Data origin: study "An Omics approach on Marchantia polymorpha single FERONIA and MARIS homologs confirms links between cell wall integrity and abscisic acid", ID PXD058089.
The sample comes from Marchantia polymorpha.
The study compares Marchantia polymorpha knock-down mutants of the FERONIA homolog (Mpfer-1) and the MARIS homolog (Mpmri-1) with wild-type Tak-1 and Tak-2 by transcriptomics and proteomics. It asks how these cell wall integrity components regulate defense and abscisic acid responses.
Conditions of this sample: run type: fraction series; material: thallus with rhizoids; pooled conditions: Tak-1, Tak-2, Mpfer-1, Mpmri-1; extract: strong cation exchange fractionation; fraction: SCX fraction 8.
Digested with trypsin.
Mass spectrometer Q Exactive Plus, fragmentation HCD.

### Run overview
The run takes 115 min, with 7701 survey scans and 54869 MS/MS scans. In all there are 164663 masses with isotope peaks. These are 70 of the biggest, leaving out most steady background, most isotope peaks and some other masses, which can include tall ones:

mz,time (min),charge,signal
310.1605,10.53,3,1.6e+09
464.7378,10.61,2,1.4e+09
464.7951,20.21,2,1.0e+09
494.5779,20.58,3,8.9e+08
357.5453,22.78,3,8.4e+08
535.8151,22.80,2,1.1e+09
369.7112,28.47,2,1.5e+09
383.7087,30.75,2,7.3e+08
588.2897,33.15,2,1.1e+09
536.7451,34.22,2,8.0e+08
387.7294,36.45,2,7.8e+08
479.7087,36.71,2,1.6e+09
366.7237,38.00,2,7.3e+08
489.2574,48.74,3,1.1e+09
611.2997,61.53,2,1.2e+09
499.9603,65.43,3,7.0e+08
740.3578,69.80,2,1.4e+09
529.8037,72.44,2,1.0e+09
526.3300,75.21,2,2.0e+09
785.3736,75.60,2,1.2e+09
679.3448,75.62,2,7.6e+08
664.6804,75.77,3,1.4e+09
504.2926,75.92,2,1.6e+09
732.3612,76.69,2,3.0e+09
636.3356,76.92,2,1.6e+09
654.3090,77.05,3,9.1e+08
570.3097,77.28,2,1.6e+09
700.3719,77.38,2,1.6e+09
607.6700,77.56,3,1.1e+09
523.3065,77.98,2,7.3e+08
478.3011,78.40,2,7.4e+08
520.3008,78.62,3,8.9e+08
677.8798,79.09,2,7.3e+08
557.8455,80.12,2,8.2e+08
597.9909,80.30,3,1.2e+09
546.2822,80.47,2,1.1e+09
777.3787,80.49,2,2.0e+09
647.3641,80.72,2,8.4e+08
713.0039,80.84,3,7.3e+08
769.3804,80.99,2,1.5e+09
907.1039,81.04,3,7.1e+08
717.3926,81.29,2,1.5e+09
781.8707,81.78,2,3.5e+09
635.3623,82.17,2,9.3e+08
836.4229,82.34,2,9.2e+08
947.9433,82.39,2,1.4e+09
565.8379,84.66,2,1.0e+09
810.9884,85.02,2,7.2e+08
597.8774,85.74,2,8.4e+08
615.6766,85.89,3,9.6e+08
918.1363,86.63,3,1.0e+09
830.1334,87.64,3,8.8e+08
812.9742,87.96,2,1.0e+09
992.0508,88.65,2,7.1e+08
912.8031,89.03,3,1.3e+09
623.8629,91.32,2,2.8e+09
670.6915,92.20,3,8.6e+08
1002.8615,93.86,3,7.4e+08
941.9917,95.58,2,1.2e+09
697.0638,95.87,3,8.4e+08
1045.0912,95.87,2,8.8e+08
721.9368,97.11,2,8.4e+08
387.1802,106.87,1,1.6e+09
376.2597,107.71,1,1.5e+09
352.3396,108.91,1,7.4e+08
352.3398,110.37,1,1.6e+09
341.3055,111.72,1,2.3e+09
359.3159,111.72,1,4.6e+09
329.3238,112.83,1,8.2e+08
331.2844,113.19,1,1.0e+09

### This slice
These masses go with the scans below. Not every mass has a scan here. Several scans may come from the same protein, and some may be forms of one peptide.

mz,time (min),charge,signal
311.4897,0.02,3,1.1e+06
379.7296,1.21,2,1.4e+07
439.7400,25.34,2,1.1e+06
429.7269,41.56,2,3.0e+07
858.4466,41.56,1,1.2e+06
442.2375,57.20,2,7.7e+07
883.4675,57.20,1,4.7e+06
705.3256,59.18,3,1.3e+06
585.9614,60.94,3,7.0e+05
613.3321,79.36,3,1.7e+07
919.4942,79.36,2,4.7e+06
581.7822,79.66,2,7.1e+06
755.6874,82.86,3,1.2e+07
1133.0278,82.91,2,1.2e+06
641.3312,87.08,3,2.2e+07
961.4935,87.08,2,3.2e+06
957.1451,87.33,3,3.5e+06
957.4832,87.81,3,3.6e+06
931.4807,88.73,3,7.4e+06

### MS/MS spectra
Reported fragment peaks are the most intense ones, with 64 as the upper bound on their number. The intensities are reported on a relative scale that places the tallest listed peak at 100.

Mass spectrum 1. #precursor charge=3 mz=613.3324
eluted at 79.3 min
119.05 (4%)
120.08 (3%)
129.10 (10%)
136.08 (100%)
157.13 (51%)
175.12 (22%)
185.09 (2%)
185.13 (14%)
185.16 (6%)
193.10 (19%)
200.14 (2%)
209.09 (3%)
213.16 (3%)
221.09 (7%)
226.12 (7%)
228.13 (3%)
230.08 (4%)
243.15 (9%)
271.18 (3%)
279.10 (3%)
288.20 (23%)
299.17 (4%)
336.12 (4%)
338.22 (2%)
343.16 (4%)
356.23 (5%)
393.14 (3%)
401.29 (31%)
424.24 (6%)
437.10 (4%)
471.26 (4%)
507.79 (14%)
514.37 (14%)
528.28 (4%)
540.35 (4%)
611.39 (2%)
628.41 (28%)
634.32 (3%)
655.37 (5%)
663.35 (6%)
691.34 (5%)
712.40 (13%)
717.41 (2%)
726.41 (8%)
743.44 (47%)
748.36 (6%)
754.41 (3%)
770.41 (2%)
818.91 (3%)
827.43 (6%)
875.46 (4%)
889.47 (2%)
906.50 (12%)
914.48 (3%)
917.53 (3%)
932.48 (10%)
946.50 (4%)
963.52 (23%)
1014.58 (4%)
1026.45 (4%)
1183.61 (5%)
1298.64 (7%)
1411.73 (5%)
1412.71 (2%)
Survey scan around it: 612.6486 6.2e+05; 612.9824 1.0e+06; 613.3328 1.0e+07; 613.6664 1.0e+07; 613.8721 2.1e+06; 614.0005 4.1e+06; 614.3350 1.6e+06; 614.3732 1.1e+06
Fragment assignments:
| m/z | ion |
|---|---|
| 175.12 | y1 |
| 288.20 | y2 |
| 401.29 | y3 |
| 514.37 | y4 |
| 628.41 | y5 |
| 743.44 | y6 |
| 906.50 | y7 |
| 963.52 | y8 |
| 1183.61 | y10 |
| 1298.64 | y11 |
| 1411.73 | y12 |
| 770.41 | y13++ |
| 827.43 | y14++ |
| 185.13 | b2 |
| 299.17 | b3 |
| 540.35 | b5 |
| 655.37 | b6 |
| 712.40 | b7 |
| 875.46 | b8 |
| 932.48 | b9 |
| 611.39 | y5-NH3 |
| 726.41 | y6-NH3 |
| 889.47 | y7-NH3 |
| 946.50 | y8-NH3 |
| 818.91 | y14-NH3++ |
| 914.48 | b9-H2O |
| 157.13 | a2 |
| 271.18 | a3 |
| 193.10 | GY-CO internal |
| 200.14 | IN-CO internal |
| 221.09 | GY internal |
| 228.13 | IN internal |
| 230.08 | DN internal |
| 243.15 | NK internal |
| 279.10 | YD internal |
| 336.12 | DGY internal |
| 343.16 | DNL internal |
| 356.23 | INK internal |
| 393.14 | YDN internal |
| 136.08 | immonium Y |
Interpretation: AINKLDGYGYDNLILR (very strong, 99%)
Protein: Eukaryotic translation initiation factor 3 subunit G (AXG93_2789s1210, A0A176W9G2)

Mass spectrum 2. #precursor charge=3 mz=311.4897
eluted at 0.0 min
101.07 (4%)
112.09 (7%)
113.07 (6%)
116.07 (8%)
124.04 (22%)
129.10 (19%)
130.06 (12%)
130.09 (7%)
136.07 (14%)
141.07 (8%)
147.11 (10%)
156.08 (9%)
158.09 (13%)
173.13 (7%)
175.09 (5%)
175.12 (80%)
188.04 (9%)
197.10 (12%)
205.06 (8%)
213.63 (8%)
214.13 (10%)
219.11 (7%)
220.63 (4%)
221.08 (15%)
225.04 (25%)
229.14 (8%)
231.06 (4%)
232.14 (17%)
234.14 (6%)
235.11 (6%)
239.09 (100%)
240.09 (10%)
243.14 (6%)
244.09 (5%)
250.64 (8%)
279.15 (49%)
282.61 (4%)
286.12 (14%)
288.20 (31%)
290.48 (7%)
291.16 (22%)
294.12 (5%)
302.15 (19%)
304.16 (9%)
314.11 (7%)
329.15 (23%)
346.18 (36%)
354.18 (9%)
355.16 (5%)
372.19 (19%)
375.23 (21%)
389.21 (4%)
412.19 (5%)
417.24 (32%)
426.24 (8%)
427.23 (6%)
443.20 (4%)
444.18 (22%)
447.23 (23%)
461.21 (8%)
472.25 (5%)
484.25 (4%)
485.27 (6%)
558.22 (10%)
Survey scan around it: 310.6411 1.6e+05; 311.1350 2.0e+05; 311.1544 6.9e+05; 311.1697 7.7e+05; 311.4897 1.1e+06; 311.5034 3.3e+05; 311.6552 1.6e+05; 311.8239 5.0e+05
Fragment assignments:
| m/z | ion |
|---|---|
| 175.12 | y1 |
| 288.20 | y2 |
| 375.23 | y3 |
| 214.13 | b2 |
| 329.15 | b3 |
| 444.18 | b4 |
| 558.22 | b5 |
| 158.09 | y1-NH3 |
| 472.25 | y4-NH3 |
| 197.10 | b2-NH3 |
| 156.08 | b3-H2O++ |
| 112.09 | immonium R-NH3 |
Interpretation: GRDDNSIR (very strong, 99%)
Protein: Eukaryotic translation initiation factor 3 subunit G (AXG93_2789s1210, A0A176W9G2)

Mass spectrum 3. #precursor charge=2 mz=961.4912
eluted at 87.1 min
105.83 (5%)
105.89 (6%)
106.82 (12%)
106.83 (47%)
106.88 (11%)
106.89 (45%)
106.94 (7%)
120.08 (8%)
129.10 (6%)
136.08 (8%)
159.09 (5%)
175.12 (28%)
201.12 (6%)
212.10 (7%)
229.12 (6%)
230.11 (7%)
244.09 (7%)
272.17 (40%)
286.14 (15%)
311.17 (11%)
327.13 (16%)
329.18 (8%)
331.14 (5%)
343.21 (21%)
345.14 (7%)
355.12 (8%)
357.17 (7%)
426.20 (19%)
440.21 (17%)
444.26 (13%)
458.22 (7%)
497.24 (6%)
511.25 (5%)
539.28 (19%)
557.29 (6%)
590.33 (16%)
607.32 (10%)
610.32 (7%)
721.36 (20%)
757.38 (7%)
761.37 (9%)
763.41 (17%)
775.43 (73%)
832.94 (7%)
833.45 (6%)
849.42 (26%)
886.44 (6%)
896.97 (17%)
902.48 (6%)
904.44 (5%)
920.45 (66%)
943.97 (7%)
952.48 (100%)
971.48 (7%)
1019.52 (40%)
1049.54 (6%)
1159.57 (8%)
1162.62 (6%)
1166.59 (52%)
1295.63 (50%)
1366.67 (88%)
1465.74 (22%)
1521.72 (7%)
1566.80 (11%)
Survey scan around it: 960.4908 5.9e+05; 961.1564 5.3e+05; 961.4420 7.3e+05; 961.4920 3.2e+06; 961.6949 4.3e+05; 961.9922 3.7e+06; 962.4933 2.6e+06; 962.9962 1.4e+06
Fragment assignments:
| m/z | ion |
|---|---|
| 175.12 | y1 |
| 763.41 | y7 |
| 590.33 | y10++ |
| 775.43 | y13++ |
| 832.94 | y14++ |
| 896.97 | y15++ |
| 1159.57 | b9 |
| 444.26 | y4-H2O |
| 902.48 | y8-NH3 |
| 1049.54 | y9-NH3 |
| 1162.62 | y10-NH3 |
| 355.12 | b3-H2O |
| 230.11 | a2 |
| 345.14 | a3 |
| 952.48 | parent-H2O++ |
| 357.17 | QDL internal |
| 120.08 | immonium F |
Interpretation: EQDLQELFRPFGSISR (strong, 90%)
Protein: Eukaryotic translation initiation factor 3 subunit G (AXG93_2789s1210, A0A176W9G2)

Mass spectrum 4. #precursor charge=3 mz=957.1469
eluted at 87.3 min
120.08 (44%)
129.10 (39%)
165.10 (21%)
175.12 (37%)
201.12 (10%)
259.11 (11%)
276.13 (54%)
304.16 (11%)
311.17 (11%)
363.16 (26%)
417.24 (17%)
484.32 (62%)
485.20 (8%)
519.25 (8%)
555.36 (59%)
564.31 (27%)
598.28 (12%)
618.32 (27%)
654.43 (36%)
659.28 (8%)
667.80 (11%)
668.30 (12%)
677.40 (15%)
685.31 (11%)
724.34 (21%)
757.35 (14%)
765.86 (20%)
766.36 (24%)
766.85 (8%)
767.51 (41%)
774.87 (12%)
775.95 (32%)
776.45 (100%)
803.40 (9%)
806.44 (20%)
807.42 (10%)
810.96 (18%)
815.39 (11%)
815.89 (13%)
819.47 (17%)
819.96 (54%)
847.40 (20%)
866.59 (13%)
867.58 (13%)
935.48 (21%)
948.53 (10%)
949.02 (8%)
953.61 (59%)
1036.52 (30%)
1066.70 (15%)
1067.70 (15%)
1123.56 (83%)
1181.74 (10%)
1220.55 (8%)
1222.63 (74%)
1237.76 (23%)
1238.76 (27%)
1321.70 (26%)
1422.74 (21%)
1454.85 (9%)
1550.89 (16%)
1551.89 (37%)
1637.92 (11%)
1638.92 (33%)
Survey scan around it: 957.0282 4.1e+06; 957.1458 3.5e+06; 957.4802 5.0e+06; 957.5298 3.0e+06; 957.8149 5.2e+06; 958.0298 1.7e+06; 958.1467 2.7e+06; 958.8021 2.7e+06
Fragment assignments:
| m/z | ion |
|---|---|
| 175.12 | y1 |
| 304.16 | y2 |
| 417.24 | y3 |
| 564.31 | y4 |
| 677.40 | y5 |
| 806.44 | y6 |
| 935.48 | y7 |
| 1036.52 | y8 |
| 1123.56 | y9 |
| 1222.63 | y10 |
| 1321.70 | y11 |
| 1422.74 | y12 |
| 519.25 | b5 |
| 618.32 | b6 |
| 803.40 | b8 |
| 1220.55 | b12 |
| 667.80 | b13++ |
| 724.34 | b14++ |
| 774.87 | b15++ |
| 659.28 | b13-NH3++ |
| 765.86 | b15-H2O++ |
| 815.39 | b16-H2O++ |
| 815.89 | b16-NH3++ |
| 120.08 | immonium F |
| 668.30 | b13++ iso1 |
| 766.36 | b15-H2O++ iso1 |
Interpretation: KFGDAVGQNSSENLTVVSTEEIFLER (very strong, 99%)
Protein: Eukaryotic translation initiation factor 3 subunit G (AXG93_2789s1210, A0A176W9G2)
Likely co-fragmented peptide: FQSPSEGNISVIVAPVLR, charge 2, m/z 957.03; its peaks: b2 276.13, b3 363.16, y4 484.32, y5 555.36, y6 654.43, y7 767.51, y9 953.61, y10 1066.70, y12 1237.76, y15 1550.89, y16 1637.92

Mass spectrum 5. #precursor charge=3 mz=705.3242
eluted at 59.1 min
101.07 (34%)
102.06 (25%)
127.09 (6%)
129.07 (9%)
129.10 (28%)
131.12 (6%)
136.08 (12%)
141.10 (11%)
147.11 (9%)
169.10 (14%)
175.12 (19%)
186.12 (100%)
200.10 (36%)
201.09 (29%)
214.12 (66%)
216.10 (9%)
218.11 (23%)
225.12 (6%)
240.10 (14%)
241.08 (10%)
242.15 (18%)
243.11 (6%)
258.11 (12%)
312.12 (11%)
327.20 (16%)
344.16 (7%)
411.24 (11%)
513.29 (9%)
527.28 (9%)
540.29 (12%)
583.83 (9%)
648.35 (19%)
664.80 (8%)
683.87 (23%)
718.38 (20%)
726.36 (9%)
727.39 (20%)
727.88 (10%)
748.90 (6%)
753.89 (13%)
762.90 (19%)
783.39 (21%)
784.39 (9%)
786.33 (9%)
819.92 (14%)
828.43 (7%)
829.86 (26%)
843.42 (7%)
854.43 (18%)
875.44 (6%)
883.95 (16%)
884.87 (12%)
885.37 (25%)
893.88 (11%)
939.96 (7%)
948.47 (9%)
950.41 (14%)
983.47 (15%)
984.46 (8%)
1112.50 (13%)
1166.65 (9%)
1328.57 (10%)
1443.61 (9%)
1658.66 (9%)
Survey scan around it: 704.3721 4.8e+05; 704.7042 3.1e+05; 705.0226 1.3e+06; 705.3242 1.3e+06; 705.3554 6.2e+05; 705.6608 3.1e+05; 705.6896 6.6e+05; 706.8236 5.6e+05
Fragment assignments:
| m/z | ion |
|---|---|
| 175.12 | y1 |
| 411.24 | y3 |
| 540.29 | y4 |
| 726.36 | y5 |
| 783.39 | y6 |
| 854.43 | y7 |
| 983.47 | y8 |
| 1112.50 | y9 |
| 1328.57 | y11 |
| 664.80 | y11++ |
| 1443.61 | y12 |
| 786.33 | y13++ |
| 829.86 | y14++ |
| 893.88 | y15++ |
| 950.41 | y16++ |
| 214.12 | b2 |
| 327.20 | b3 |
| 884.87 | y15-H2O++ |
| 885.37 | y15-NH3++ |
| 186.12 | a2 |
| 129.07 | AG internal |
| 201.09 | EA internal |
| 216.10 | QS internal |
| 240.10 | EAG-H2O internal |
| 242.15 | IQ internal |
| 258.11 | EAG internal |
| 344.16 | QSQ internal |
| 101.07 | immonium Q |
| 102.06 | immonium E |
Interpretation: NVIQSQDSEEEAGWEHVR at M+1 (very strong, 99%)
Protein: Uncharacterized protein (AXG93_3256s1350, A0A176VIW0)

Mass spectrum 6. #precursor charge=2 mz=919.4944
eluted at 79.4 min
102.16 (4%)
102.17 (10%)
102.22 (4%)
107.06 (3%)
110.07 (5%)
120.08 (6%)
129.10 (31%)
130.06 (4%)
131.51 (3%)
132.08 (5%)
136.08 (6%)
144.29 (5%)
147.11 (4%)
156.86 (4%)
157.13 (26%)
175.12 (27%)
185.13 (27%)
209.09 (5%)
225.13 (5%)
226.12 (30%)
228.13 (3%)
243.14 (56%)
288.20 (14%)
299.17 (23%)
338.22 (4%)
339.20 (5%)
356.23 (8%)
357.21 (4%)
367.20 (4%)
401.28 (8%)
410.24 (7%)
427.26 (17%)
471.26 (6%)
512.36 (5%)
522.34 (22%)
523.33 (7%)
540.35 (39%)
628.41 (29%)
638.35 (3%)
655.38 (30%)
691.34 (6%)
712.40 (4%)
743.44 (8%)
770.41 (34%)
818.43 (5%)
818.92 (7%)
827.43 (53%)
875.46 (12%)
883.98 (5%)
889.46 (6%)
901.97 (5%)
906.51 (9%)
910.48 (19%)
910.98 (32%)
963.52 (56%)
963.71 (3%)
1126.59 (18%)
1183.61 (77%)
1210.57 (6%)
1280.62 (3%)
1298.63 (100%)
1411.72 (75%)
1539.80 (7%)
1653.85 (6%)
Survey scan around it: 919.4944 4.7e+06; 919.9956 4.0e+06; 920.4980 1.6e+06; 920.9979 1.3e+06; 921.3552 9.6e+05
The same neutral mass as scan 1, in a different charge state and at about the same time. The peaks in common include that scan's y6, y7, y8, y10, y11, y12, y13++ and y14++.
Fragment assignments:
| m/z | ion |
|---|---|
| 175.12 | y1 |
| 288.20 | y2 |
| 401.28 | y3 |
| 628.41 | y5 |
| 743.44 | y6 |
| 906.51 | y7 |
| 963.52 | y8 |
| 1126.59 | y9 |
| 1183.61 | y10 |
| 1298.63 | y11 |
| 1411.72 | y12 |
| 1539.80 | y13 |
| 770.41 | y13++ |
| 1653.85 | y14 |
| 827.43 | y14++ |
| 883.98 | y15++ |
| 185.13 | b2 |
| 299.17 | b3 |
| 427.26 | b4 |
| 540.35 | b5 |
| 655.38 | b6 |
| 712.40 | b7 |
| 875.46 | b8 |
| 1210.57 | b11 |
| 1280.62 | y11-H2O |
| 818.43 | y14-H2O++ |
| 818.92 | y14-NH3++ |
| 410.24 | b4-NH3 |
| 522.34 | b5-H2O |
| 523.33 | b5-NH3 |
| 638.35 | b6-NH3 |
| 157.13 | a2 |
| 512.36 | a5 |
| 910.48 | parent-H2O++ |
| 910.98 | parent-NH3++ |
| 228.13 | IN internal |
| 243.14 | NK internal |
| 356.23 | INK internal |
| 357.21 | KLD internal |
| 471.26 | NKLD internal |
| 136.08 | immonium Y |
Interpretation: AINKLDGYGYDNLILR (very strong, 99%)
Protein: Eukaryotic translation initiation factor 3 subunit G (AXG93_2789s1210, A0A176W9G2)

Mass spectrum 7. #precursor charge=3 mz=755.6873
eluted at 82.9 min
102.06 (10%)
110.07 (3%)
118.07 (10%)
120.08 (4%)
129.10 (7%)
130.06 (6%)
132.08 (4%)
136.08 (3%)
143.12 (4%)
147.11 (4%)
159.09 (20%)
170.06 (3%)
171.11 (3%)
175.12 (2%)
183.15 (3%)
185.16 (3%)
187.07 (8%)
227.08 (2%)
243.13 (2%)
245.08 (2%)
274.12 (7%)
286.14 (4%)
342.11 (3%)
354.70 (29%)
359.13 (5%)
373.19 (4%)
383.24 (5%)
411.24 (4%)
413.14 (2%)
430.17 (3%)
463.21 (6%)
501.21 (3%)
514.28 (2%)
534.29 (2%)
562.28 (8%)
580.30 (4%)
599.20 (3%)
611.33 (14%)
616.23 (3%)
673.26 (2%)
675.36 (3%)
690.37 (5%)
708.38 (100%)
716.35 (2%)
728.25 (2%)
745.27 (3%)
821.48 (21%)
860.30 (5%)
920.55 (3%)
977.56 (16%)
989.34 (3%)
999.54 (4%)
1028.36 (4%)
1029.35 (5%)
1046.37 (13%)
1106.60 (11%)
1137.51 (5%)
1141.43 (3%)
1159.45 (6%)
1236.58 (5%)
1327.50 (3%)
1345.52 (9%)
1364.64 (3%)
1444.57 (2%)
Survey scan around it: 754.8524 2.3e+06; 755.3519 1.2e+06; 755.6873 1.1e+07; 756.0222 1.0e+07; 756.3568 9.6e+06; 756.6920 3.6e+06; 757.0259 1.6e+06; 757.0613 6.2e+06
Fragment assignments:
| m/z | ion |
|---|---|
| 147.11 | y1 |
| 383.24 | y3 |
| 514.28 | y4 |
| 611.33 | y5 |
| 708.38 | y6 |
| 354.70 | y6++ |
| 821.48 | y7 |
| 411.24 | y7++ |
| 920.55 | y8 |
| 977.56 | y9 |
| 1106.60 | y10 |
| 359.13 | b3 |
| 430.17 | b4 |
| 501.21 | b5 |
| 616.23 | b6 |
| 745.27 | b7 |
| 860.30 | b8 |
| 989.34 | b9 |
| 1046.37 | b10 |
| 1159.45 | b11 |
| 1345.52 | b13 |
| 1444.57 | b14 |
| 129.10 | y1-H2O |
| 1028.36 | b10-H2O |
| 1141.43 | b11-H2O |
| 1327.50 | b13-H2O |
| 143.12 | GI-CO internal |
| 171.11 | GI internal |
| 187.07 | DA internal |
| 243.13 | IE internal |
| 245.08 | DE internal |
| 286.14 | EGV internal |
| 463.21 | PPMH internal |
| 562.28 | PPMHV internal |
| 102.06 | immonium E |
| 110.07 | immonium H |
| 159.09 | immonium W |
Interpretation: WGDAADEDEGIEGVLPPMHVK (very strong, 99%)
Protein: Eukaryotic translation initiation factor 3 subunit G (AXG93_2789s1210, A0A176W9G2)

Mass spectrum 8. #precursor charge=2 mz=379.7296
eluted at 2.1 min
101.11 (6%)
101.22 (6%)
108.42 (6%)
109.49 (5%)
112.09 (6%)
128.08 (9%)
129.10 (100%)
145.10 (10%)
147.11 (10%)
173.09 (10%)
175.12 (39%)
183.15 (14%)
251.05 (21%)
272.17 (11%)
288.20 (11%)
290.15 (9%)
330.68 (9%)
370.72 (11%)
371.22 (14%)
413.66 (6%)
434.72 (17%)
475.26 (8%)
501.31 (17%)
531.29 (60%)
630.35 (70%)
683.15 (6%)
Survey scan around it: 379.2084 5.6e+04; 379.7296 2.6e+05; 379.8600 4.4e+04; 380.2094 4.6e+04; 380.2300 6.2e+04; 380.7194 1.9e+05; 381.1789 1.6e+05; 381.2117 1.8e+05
Fragment assignments:
| m/z | ion |
|---|---|
| 175.12 | y1 |
| 288.20 | y2 |
| 501.31 | y5 |
| 630.35 | y6 |
| 101.11 | a1 |
| 370.72 | parent-H2O++ |
| 371.22 | parent-NH3++ |
| 112.09 | immonium R-NH3 |
Interpretation: KEGGVIR (weak, 55%) or KSPASLR (very weak, 15%) or KDVGALR (very weak, 10%)
More than one sequence is compatible with the scan.
Protein: Exostosin GT47 domain-containing protein (AXG93_1356s1210, A0A176WR60), if the peptide is right

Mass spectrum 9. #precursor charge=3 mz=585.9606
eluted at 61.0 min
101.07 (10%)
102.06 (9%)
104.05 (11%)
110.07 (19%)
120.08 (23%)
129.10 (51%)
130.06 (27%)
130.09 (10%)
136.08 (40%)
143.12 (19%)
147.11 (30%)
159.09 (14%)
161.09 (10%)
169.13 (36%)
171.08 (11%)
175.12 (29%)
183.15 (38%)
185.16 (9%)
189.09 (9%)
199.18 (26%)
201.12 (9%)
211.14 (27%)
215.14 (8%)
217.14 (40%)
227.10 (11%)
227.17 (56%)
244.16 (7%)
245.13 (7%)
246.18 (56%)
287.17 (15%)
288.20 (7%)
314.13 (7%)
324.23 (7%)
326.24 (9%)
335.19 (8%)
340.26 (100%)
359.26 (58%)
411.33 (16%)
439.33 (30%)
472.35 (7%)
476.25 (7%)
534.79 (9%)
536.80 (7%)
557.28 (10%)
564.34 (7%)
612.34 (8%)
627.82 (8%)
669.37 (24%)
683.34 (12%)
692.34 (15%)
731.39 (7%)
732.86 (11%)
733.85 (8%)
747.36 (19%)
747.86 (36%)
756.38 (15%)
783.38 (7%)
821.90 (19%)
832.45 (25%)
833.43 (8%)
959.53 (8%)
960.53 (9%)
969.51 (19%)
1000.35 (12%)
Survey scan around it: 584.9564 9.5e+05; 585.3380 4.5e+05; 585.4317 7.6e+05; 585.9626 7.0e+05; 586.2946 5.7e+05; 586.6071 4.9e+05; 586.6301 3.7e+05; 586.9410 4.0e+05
Fragment assignments:
| m/z | ion |
|---|---|
| 175.12 | y1 |
| 832.45 | y7 |
| 969.51 | y8 |
| 534.79 | y9++ |
| 627.82 | y11++ |
| 692.34 | y12++ |
| 756.38 | y13++ |
| 821.90 | y14++ |
| 245.13 | b2 |
| 476.25 | y8-H2O++ |
| 683.34 | y12-H2O++ |
| 747.36 | y13-H2O++ |
| 747.86 | y13-NH3++ |
| 217.14 | a2 |
| 101.07 | immonium Q |
| 102.06 | immonium E |
| 104.05 | immonium M |
| 110.07 | immonium H |
Interpretation: IMQEADVHTSNLLER (very strong, 99%)
Protein: Uncharacterized protein (AXG93_3256s1350, A0A176VIW0)

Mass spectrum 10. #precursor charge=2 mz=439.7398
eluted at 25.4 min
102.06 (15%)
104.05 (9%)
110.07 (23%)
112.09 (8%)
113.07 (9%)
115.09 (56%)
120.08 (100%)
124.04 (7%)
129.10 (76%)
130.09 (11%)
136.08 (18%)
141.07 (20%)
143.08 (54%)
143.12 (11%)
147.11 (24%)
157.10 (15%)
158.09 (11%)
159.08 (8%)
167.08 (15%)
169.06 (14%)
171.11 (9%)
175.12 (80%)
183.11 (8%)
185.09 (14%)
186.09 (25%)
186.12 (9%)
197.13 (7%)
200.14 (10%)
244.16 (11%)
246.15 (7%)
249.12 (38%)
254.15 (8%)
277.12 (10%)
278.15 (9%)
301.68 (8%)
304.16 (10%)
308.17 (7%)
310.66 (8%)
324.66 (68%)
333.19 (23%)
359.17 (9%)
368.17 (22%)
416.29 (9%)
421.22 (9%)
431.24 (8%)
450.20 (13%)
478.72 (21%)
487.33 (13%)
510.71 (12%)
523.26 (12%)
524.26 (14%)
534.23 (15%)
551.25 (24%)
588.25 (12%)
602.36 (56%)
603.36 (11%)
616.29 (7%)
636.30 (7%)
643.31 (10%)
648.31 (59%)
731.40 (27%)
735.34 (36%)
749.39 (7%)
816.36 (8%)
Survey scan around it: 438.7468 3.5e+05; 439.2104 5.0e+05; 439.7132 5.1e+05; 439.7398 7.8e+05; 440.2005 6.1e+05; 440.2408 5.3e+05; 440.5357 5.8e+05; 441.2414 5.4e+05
Fragment assignments:
| m/z | ion |
|---|---|
| 175.12 | y1 |
| 416.29 | y3 |
| 487.33 | y4 |
| 602.36 | y5 |
| 301.68 | y5++ |
| 731.40 | y6 |
| 277.12 | b2 |
| 158.09 | y1-NH3 |
| 249.12 | a2 |
| 102.06 | immonium E |
| 112.09 | immonium R-NH3 |
| 120.08 | immonium F |
Interpretation: FEDALKR (moderate, 80%)
Protein: Exostosin GT47 domain-containing protein (AXG93_1356s1210, A0A176WR60), if the peptide is right

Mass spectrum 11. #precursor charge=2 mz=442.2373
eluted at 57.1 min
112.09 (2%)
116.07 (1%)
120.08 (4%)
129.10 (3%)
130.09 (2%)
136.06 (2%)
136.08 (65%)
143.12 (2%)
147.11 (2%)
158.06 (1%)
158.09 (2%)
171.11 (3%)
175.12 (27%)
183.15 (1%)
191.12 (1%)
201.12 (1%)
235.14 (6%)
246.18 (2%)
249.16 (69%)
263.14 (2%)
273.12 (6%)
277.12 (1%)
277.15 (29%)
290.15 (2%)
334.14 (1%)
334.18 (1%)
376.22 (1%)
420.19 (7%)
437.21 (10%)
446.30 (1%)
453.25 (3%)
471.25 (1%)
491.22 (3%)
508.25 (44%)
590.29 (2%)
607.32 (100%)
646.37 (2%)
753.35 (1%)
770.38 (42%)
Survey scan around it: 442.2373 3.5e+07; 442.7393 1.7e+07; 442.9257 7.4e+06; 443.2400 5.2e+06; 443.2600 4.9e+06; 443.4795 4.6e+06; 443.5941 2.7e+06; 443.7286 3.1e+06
Fragment assignments:
| m/z | ion |
|---|---|
| 175.12 | y1 |
| 290.15 | y2 |
| 437.21 | y3 |
| 508.25 | y4 |
| 607.32 | y5 |
| 770.38 | y6 |
| 277.15 | b2 |
| 376.22 | b3 |
| 158.09 | y1-NH3 |
| 273.12 | y2-NH3 |
| 420.19 | y3-NH3 |
| 491.22 | y4-NH3 |
| 590.29 | y5-NH3 |
| 753.35 | y6-NH3 |
| 249.16 | a2 |
| 143.12 | VA-CO internal |
| 171.11 | VA internal |
| 235.14 | YV-CO internal |
| 263.14 | YV internal |
| 334.14 | AFD internal |
| 334.18 | YVA internal |
| 112.09 | immonium R-NH3 |
| 120.08 | immonium F |
| 136.08 | immonium Y |
Interpretation: IYVAFDR (very strong, 99%)
Protein: Eukaryotic translation initiation factor 3 subunit G (AXG93_2789s1210, A0A176W9G2)

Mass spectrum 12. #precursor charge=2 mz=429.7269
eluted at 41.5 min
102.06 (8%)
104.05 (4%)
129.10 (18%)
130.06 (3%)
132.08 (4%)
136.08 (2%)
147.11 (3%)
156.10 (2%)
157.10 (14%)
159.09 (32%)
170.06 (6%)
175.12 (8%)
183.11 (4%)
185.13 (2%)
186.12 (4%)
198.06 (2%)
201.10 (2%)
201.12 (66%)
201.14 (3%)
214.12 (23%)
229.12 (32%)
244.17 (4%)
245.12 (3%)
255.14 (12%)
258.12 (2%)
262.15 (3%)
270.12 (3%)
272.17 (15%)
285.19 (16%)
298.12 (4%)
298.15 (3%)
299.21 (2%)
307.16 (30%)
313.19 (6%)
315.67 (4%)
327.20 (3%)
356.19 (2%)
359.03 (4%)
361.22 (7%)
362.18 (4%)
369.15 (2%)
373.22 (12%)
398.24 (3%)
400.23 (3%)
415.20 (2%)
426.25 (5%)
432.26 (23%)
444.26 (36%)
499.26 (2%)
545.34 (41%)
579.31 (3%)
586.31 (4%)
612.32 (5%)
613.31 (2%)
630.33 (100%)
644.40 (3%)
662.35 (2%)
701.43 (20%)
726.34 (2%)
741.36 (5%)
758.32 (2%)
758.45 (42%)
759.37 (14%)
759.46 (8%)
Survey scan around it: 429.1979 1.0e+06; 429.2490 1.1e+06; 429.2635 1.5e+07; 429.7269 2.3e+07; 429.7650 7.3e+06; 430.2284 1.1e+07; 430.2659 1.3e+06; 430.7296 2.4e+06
Fragment assignments:
| m/z | ion |
|---|---|
| 175.12 | y1 |
| 272.17 | y2 |
| 373.22 | y3 |
| 444.26 | y4 |
| 630.33 | y5 |
| 315.67 | y5++ |
| 759.37 | y6 |
| 229.12 | b2 |
| 415.20 | b3 |
| 255.14 | y2-NH3 |
| 356.19 | y3-NH3 |
| 426.25 | y4-H2O |
| 214.12 | y4-NH3++ |
| 612.32 | y5-H2O |
| 613.31 | y5-NH3 |
| 307.16 | y5-NH3++ |
| 741.36 | y6-H2O |
| 201.12 | a2 |
| 258.12 | WA internal |
| 102.06 | immonium E |
| 159.09 | immonium W |
Interpretation: VEWATPR (very strong, 99%)
Protein: Eukaryotic translation initiation factor 3 subunit G (AXG93_2789s1210, A0A176W9G2)
Likely co-fragmented peptide: VGGVLAVSR, charge 2, m/z 429.26; its peaks: b2 157.10, y2 262.15, b4 313.19, y3 361.22, y4 432.26, y5 545.34, y6 644.40, y7 701.43, y8 758.45

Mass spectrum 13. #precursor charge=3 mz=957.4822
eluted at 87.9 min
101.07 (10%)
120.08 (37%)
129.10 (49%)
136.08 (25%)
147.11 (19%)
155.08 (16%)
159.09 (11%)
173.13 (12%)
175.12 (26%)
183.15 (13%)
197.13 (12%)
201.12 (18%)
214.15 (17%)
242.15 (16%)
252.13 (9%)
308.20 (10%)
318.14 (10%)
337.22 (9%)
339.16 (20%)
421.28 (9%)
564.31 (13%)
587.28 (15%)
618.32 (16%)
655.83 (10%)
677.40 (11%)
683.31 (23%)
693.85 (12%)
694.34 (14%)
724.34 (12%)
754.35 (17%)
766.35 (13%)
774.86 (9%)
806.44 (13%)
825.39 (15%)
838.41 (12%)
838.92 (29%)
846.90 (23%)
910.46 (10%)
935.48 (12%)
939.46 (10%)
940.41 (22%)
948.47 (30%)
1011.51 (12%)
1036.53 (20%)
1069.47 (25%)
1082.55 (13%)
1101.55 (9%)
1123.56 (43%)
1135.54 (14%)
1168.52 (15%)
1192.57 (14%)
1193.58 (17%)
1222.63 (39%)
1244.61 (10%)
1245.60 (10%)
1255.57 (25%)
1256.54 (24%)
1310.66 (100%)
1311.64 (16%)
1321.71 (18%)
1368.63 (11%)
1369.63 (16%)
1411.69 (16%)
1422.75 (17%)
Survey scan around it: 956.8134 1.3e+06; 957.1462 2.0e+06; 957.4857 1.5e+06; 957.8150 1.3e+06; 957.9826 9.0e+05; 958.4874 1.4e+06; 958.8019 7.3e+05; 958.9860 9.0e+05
Fragment assignments:
| m/z | ion |
|---|---|
| 175.12 | y1 |
| 564.31 | y4 |
| 677.40 | y5 |
| 806.44 | y6 |
| 935.48 | y7 |
| 1036.53 | y8 |
| 1123.56 | y9 |
| 1222.63 | y10 |
| 1321.71 | y11 |
| 1422.75 | y12 |
| 618.32 | b6 |
| 724.34 | b14++ |
| 774.86 | b15++ |
| 766.35 | b15-NH3++ |
| 101.07 | immonium Q |
| 120.08 | immonium F |
Interpretation: KFGDAVGQNSSENLTVVSTEEIFLER at M+1 (strong, 90%)
Protein: Eukaryotic translation initiation factor 3 subunit G (AXG93_2789s1210, A0A176W9G2)

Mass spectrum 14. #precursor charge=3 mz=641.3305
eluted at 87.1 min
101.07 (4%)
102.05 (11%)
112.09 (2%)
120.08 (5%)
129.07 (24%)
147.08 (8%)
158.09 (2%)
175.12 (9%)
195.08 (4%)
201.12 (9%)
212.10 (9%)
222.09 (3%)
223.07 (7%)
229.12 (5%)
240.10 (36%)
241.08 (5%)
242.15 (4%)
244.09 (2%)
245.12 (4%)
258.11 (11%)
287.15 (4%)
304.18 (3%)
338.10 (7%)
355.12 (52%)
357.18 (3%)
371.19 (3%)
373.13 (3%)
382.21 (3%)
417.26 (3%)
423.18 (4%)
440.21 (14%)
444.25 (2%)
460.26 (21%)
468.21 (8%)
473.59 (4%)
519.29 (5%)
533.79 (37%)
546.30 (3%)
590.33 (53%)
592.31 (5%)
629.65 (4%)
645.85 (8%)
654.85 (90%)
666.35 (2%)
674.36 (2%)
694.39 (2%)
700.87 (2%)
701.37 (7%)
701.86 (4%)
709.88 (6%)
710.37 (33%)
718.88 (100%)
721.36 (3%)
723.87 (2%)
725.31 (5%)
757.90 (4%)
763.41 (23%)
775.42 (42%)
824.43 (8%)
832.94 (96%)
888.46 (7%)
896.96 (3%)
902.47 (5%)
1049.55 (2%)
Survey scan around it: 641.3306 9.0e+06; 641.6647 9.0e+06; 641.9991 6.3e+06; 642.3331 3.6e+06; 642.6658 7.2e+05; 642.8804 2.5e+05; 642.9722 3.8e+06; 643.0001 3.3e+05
Same neutral mass as scan 3, at another charge and at about the same time. The peaks in common include that scan's y1, y7, y10++, y13++, y14++ and y15++.
Fragment assignments:
| m/z | ion |
|---|---|
| 175.12 | y1 |
| 519.29 | y5 |
| 666.35 | y6 |
| 763.41 | y7 |
| 382.21 | y7++ |
| 460.26 | y8++ |
| 533.79 | y9++ |
| 590.33 | y10++ |
| 654.85 | y11++ |
| 718.88 | y12++ |
| 775.42 | y13++ |
| 832.94 | y14++ |
| 896.96 | y15++ |
| 258.11 | b2 |
| 373.13 | b3 |
| 158.09 | y1-NH3 |
| 245.12 | y2-NH3 |
| 444.25 | y4-H2O |
| 902.47 | y8-NH3 |
| 1049.55 | y9-NH3 |
| 645.85 | y11-H2O++ |
| 709.88 | y12-H2O++ |
| 710.37 | y12-NH3++ |
| 824.43 | y14-NH3++ |
| 888.46 | y15-NH3++ |
| 240.10 | b2-H2O |
| 241.08 | b2-NH3 |
| 355.12 | b3-H2O |
| 468.21 | b4-H2O |
| 725.31 | b6-H2O |
| 102.05 | a1 |
| 201.12 | SI internal |
| 229.12 | DL internal |
| 242.15 | LQ internal |
| 244.09 | QD internal |
| 304.18 | FR internal |
| 357.18 | QDL internal |
| 371.19 | LQE internal |
| 417.26 | LFR internal |
| 546.30 | ELFR internal |
| 101.07 | immonium Q |
| 112.09 | immonium R-NH3 |
| 120.08 | immonium F |
Interpretation: EQDLQELFRPFGSISR (very strong, 99%)
Protein: Eukaryotic translation initiation factor 3 subunit G (AXG93_2789s1210, A0A176W9G2)

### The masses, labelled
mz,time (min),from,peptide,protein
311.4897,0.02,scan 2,GRDDNSIR,Eukaryotic translation initiation factor 3 subunit G (A0A176W9G2)
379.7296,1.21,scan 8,KEGGVIR (uncertain),"Exostosin GT47 domain-containing protein (A0A176WR60), if the peptide is right"
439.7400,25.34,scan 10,FEDALKR (uncertain),"Exostosin GT47 domain-containing protein (A0A176WR60), if the peptide is right"
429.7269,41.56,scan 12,VEWATPR,Eukaryotic translation initiation factor 3 subunit G (A0A176W9G2)
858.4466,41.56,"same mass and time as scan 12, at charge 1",VEWATPR,Eukaryotic translation initiation factor 3 subunit G (A0A176W9G2)
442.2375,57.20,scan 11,IYVAFDR,Eukaryotic translation initiation factor 3 subunit G (A0A176W9G2)
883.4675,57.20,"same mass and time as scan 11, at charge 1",IYVAFDR,Eukaryotic translation initiation factor 3 subunit G (A0A176W9G2)
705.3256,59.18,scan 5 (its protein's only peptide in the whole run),NVIQSQDSEEEAGWEHVR at M+1,Uncharacterized protein (A0A176VIW0) (rests on one peptide)
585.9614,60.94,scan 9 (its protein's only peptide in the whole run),IMQEADVHTSNLLER,Uncharacterized protein (A0A176VIW0) (rests on one peptide)
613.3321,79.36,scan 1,AINKLDGYGYDNLILR,Eukaryotic translation initiation factor 3 subunit G (A0A176W9G2)
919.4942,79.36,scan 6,AINKLDGYGYDNLILR,Eukaryotic translation initiation factor 3 subunit G (A0A176W9G2)
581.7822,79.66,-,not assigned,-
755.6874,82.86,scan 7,WGDAADEDEGIEGVLPPMHVK,Eukaryotic translation initiation factor 3 subunit G (A0A176W9G2)
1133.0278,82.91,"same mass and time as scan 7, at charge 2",WGDAADEDEGIEGVLPPMHVK,Eukaryotic translation initiation factor 3 subunit G (A0A176W9G2)
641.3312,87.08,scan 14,EQDLQELFRPFGSISR,Eukaryotic translation initiation factor 3 subunit G (A0A176W9G2)
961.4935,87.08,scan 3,EQDLQELFRPFGSISR,Eukaryotic translation initiation factor 3 subunit G (A0A176W9G2)
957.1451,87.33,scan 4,KFGDAVGQNSSENLTVVSTEEIFLER,Eukaryotic translation initiation factor 3 subunit G (A0A176W9G2)
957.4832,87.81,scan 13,KFGDAVGQNSSENLTVVSTEEIFLER at M+1,Eukaryotic translation initiation factor 3 subunit G (A0A176W9G2)
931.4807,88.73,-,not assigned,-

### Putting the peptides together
- Scans 1, 2, 3, 4, 6, 7, 11, 12, 13 and 14: 7 peptides of Eukaryotic translation initiation factor 3 subunit G (AXG93_2789s1210, A0A176W9G2). These scans cover residues 9-29, 78-103, 200-207, 217-239 and 261-283 of its 287 residues.
- Scans 5 and 9: 2 peptides of Uncharacterized protein (AXG93_3256s1350, A0A176VIW0). These scans cover residues 1111-1125 and 1516-1533 of its 1540 residues.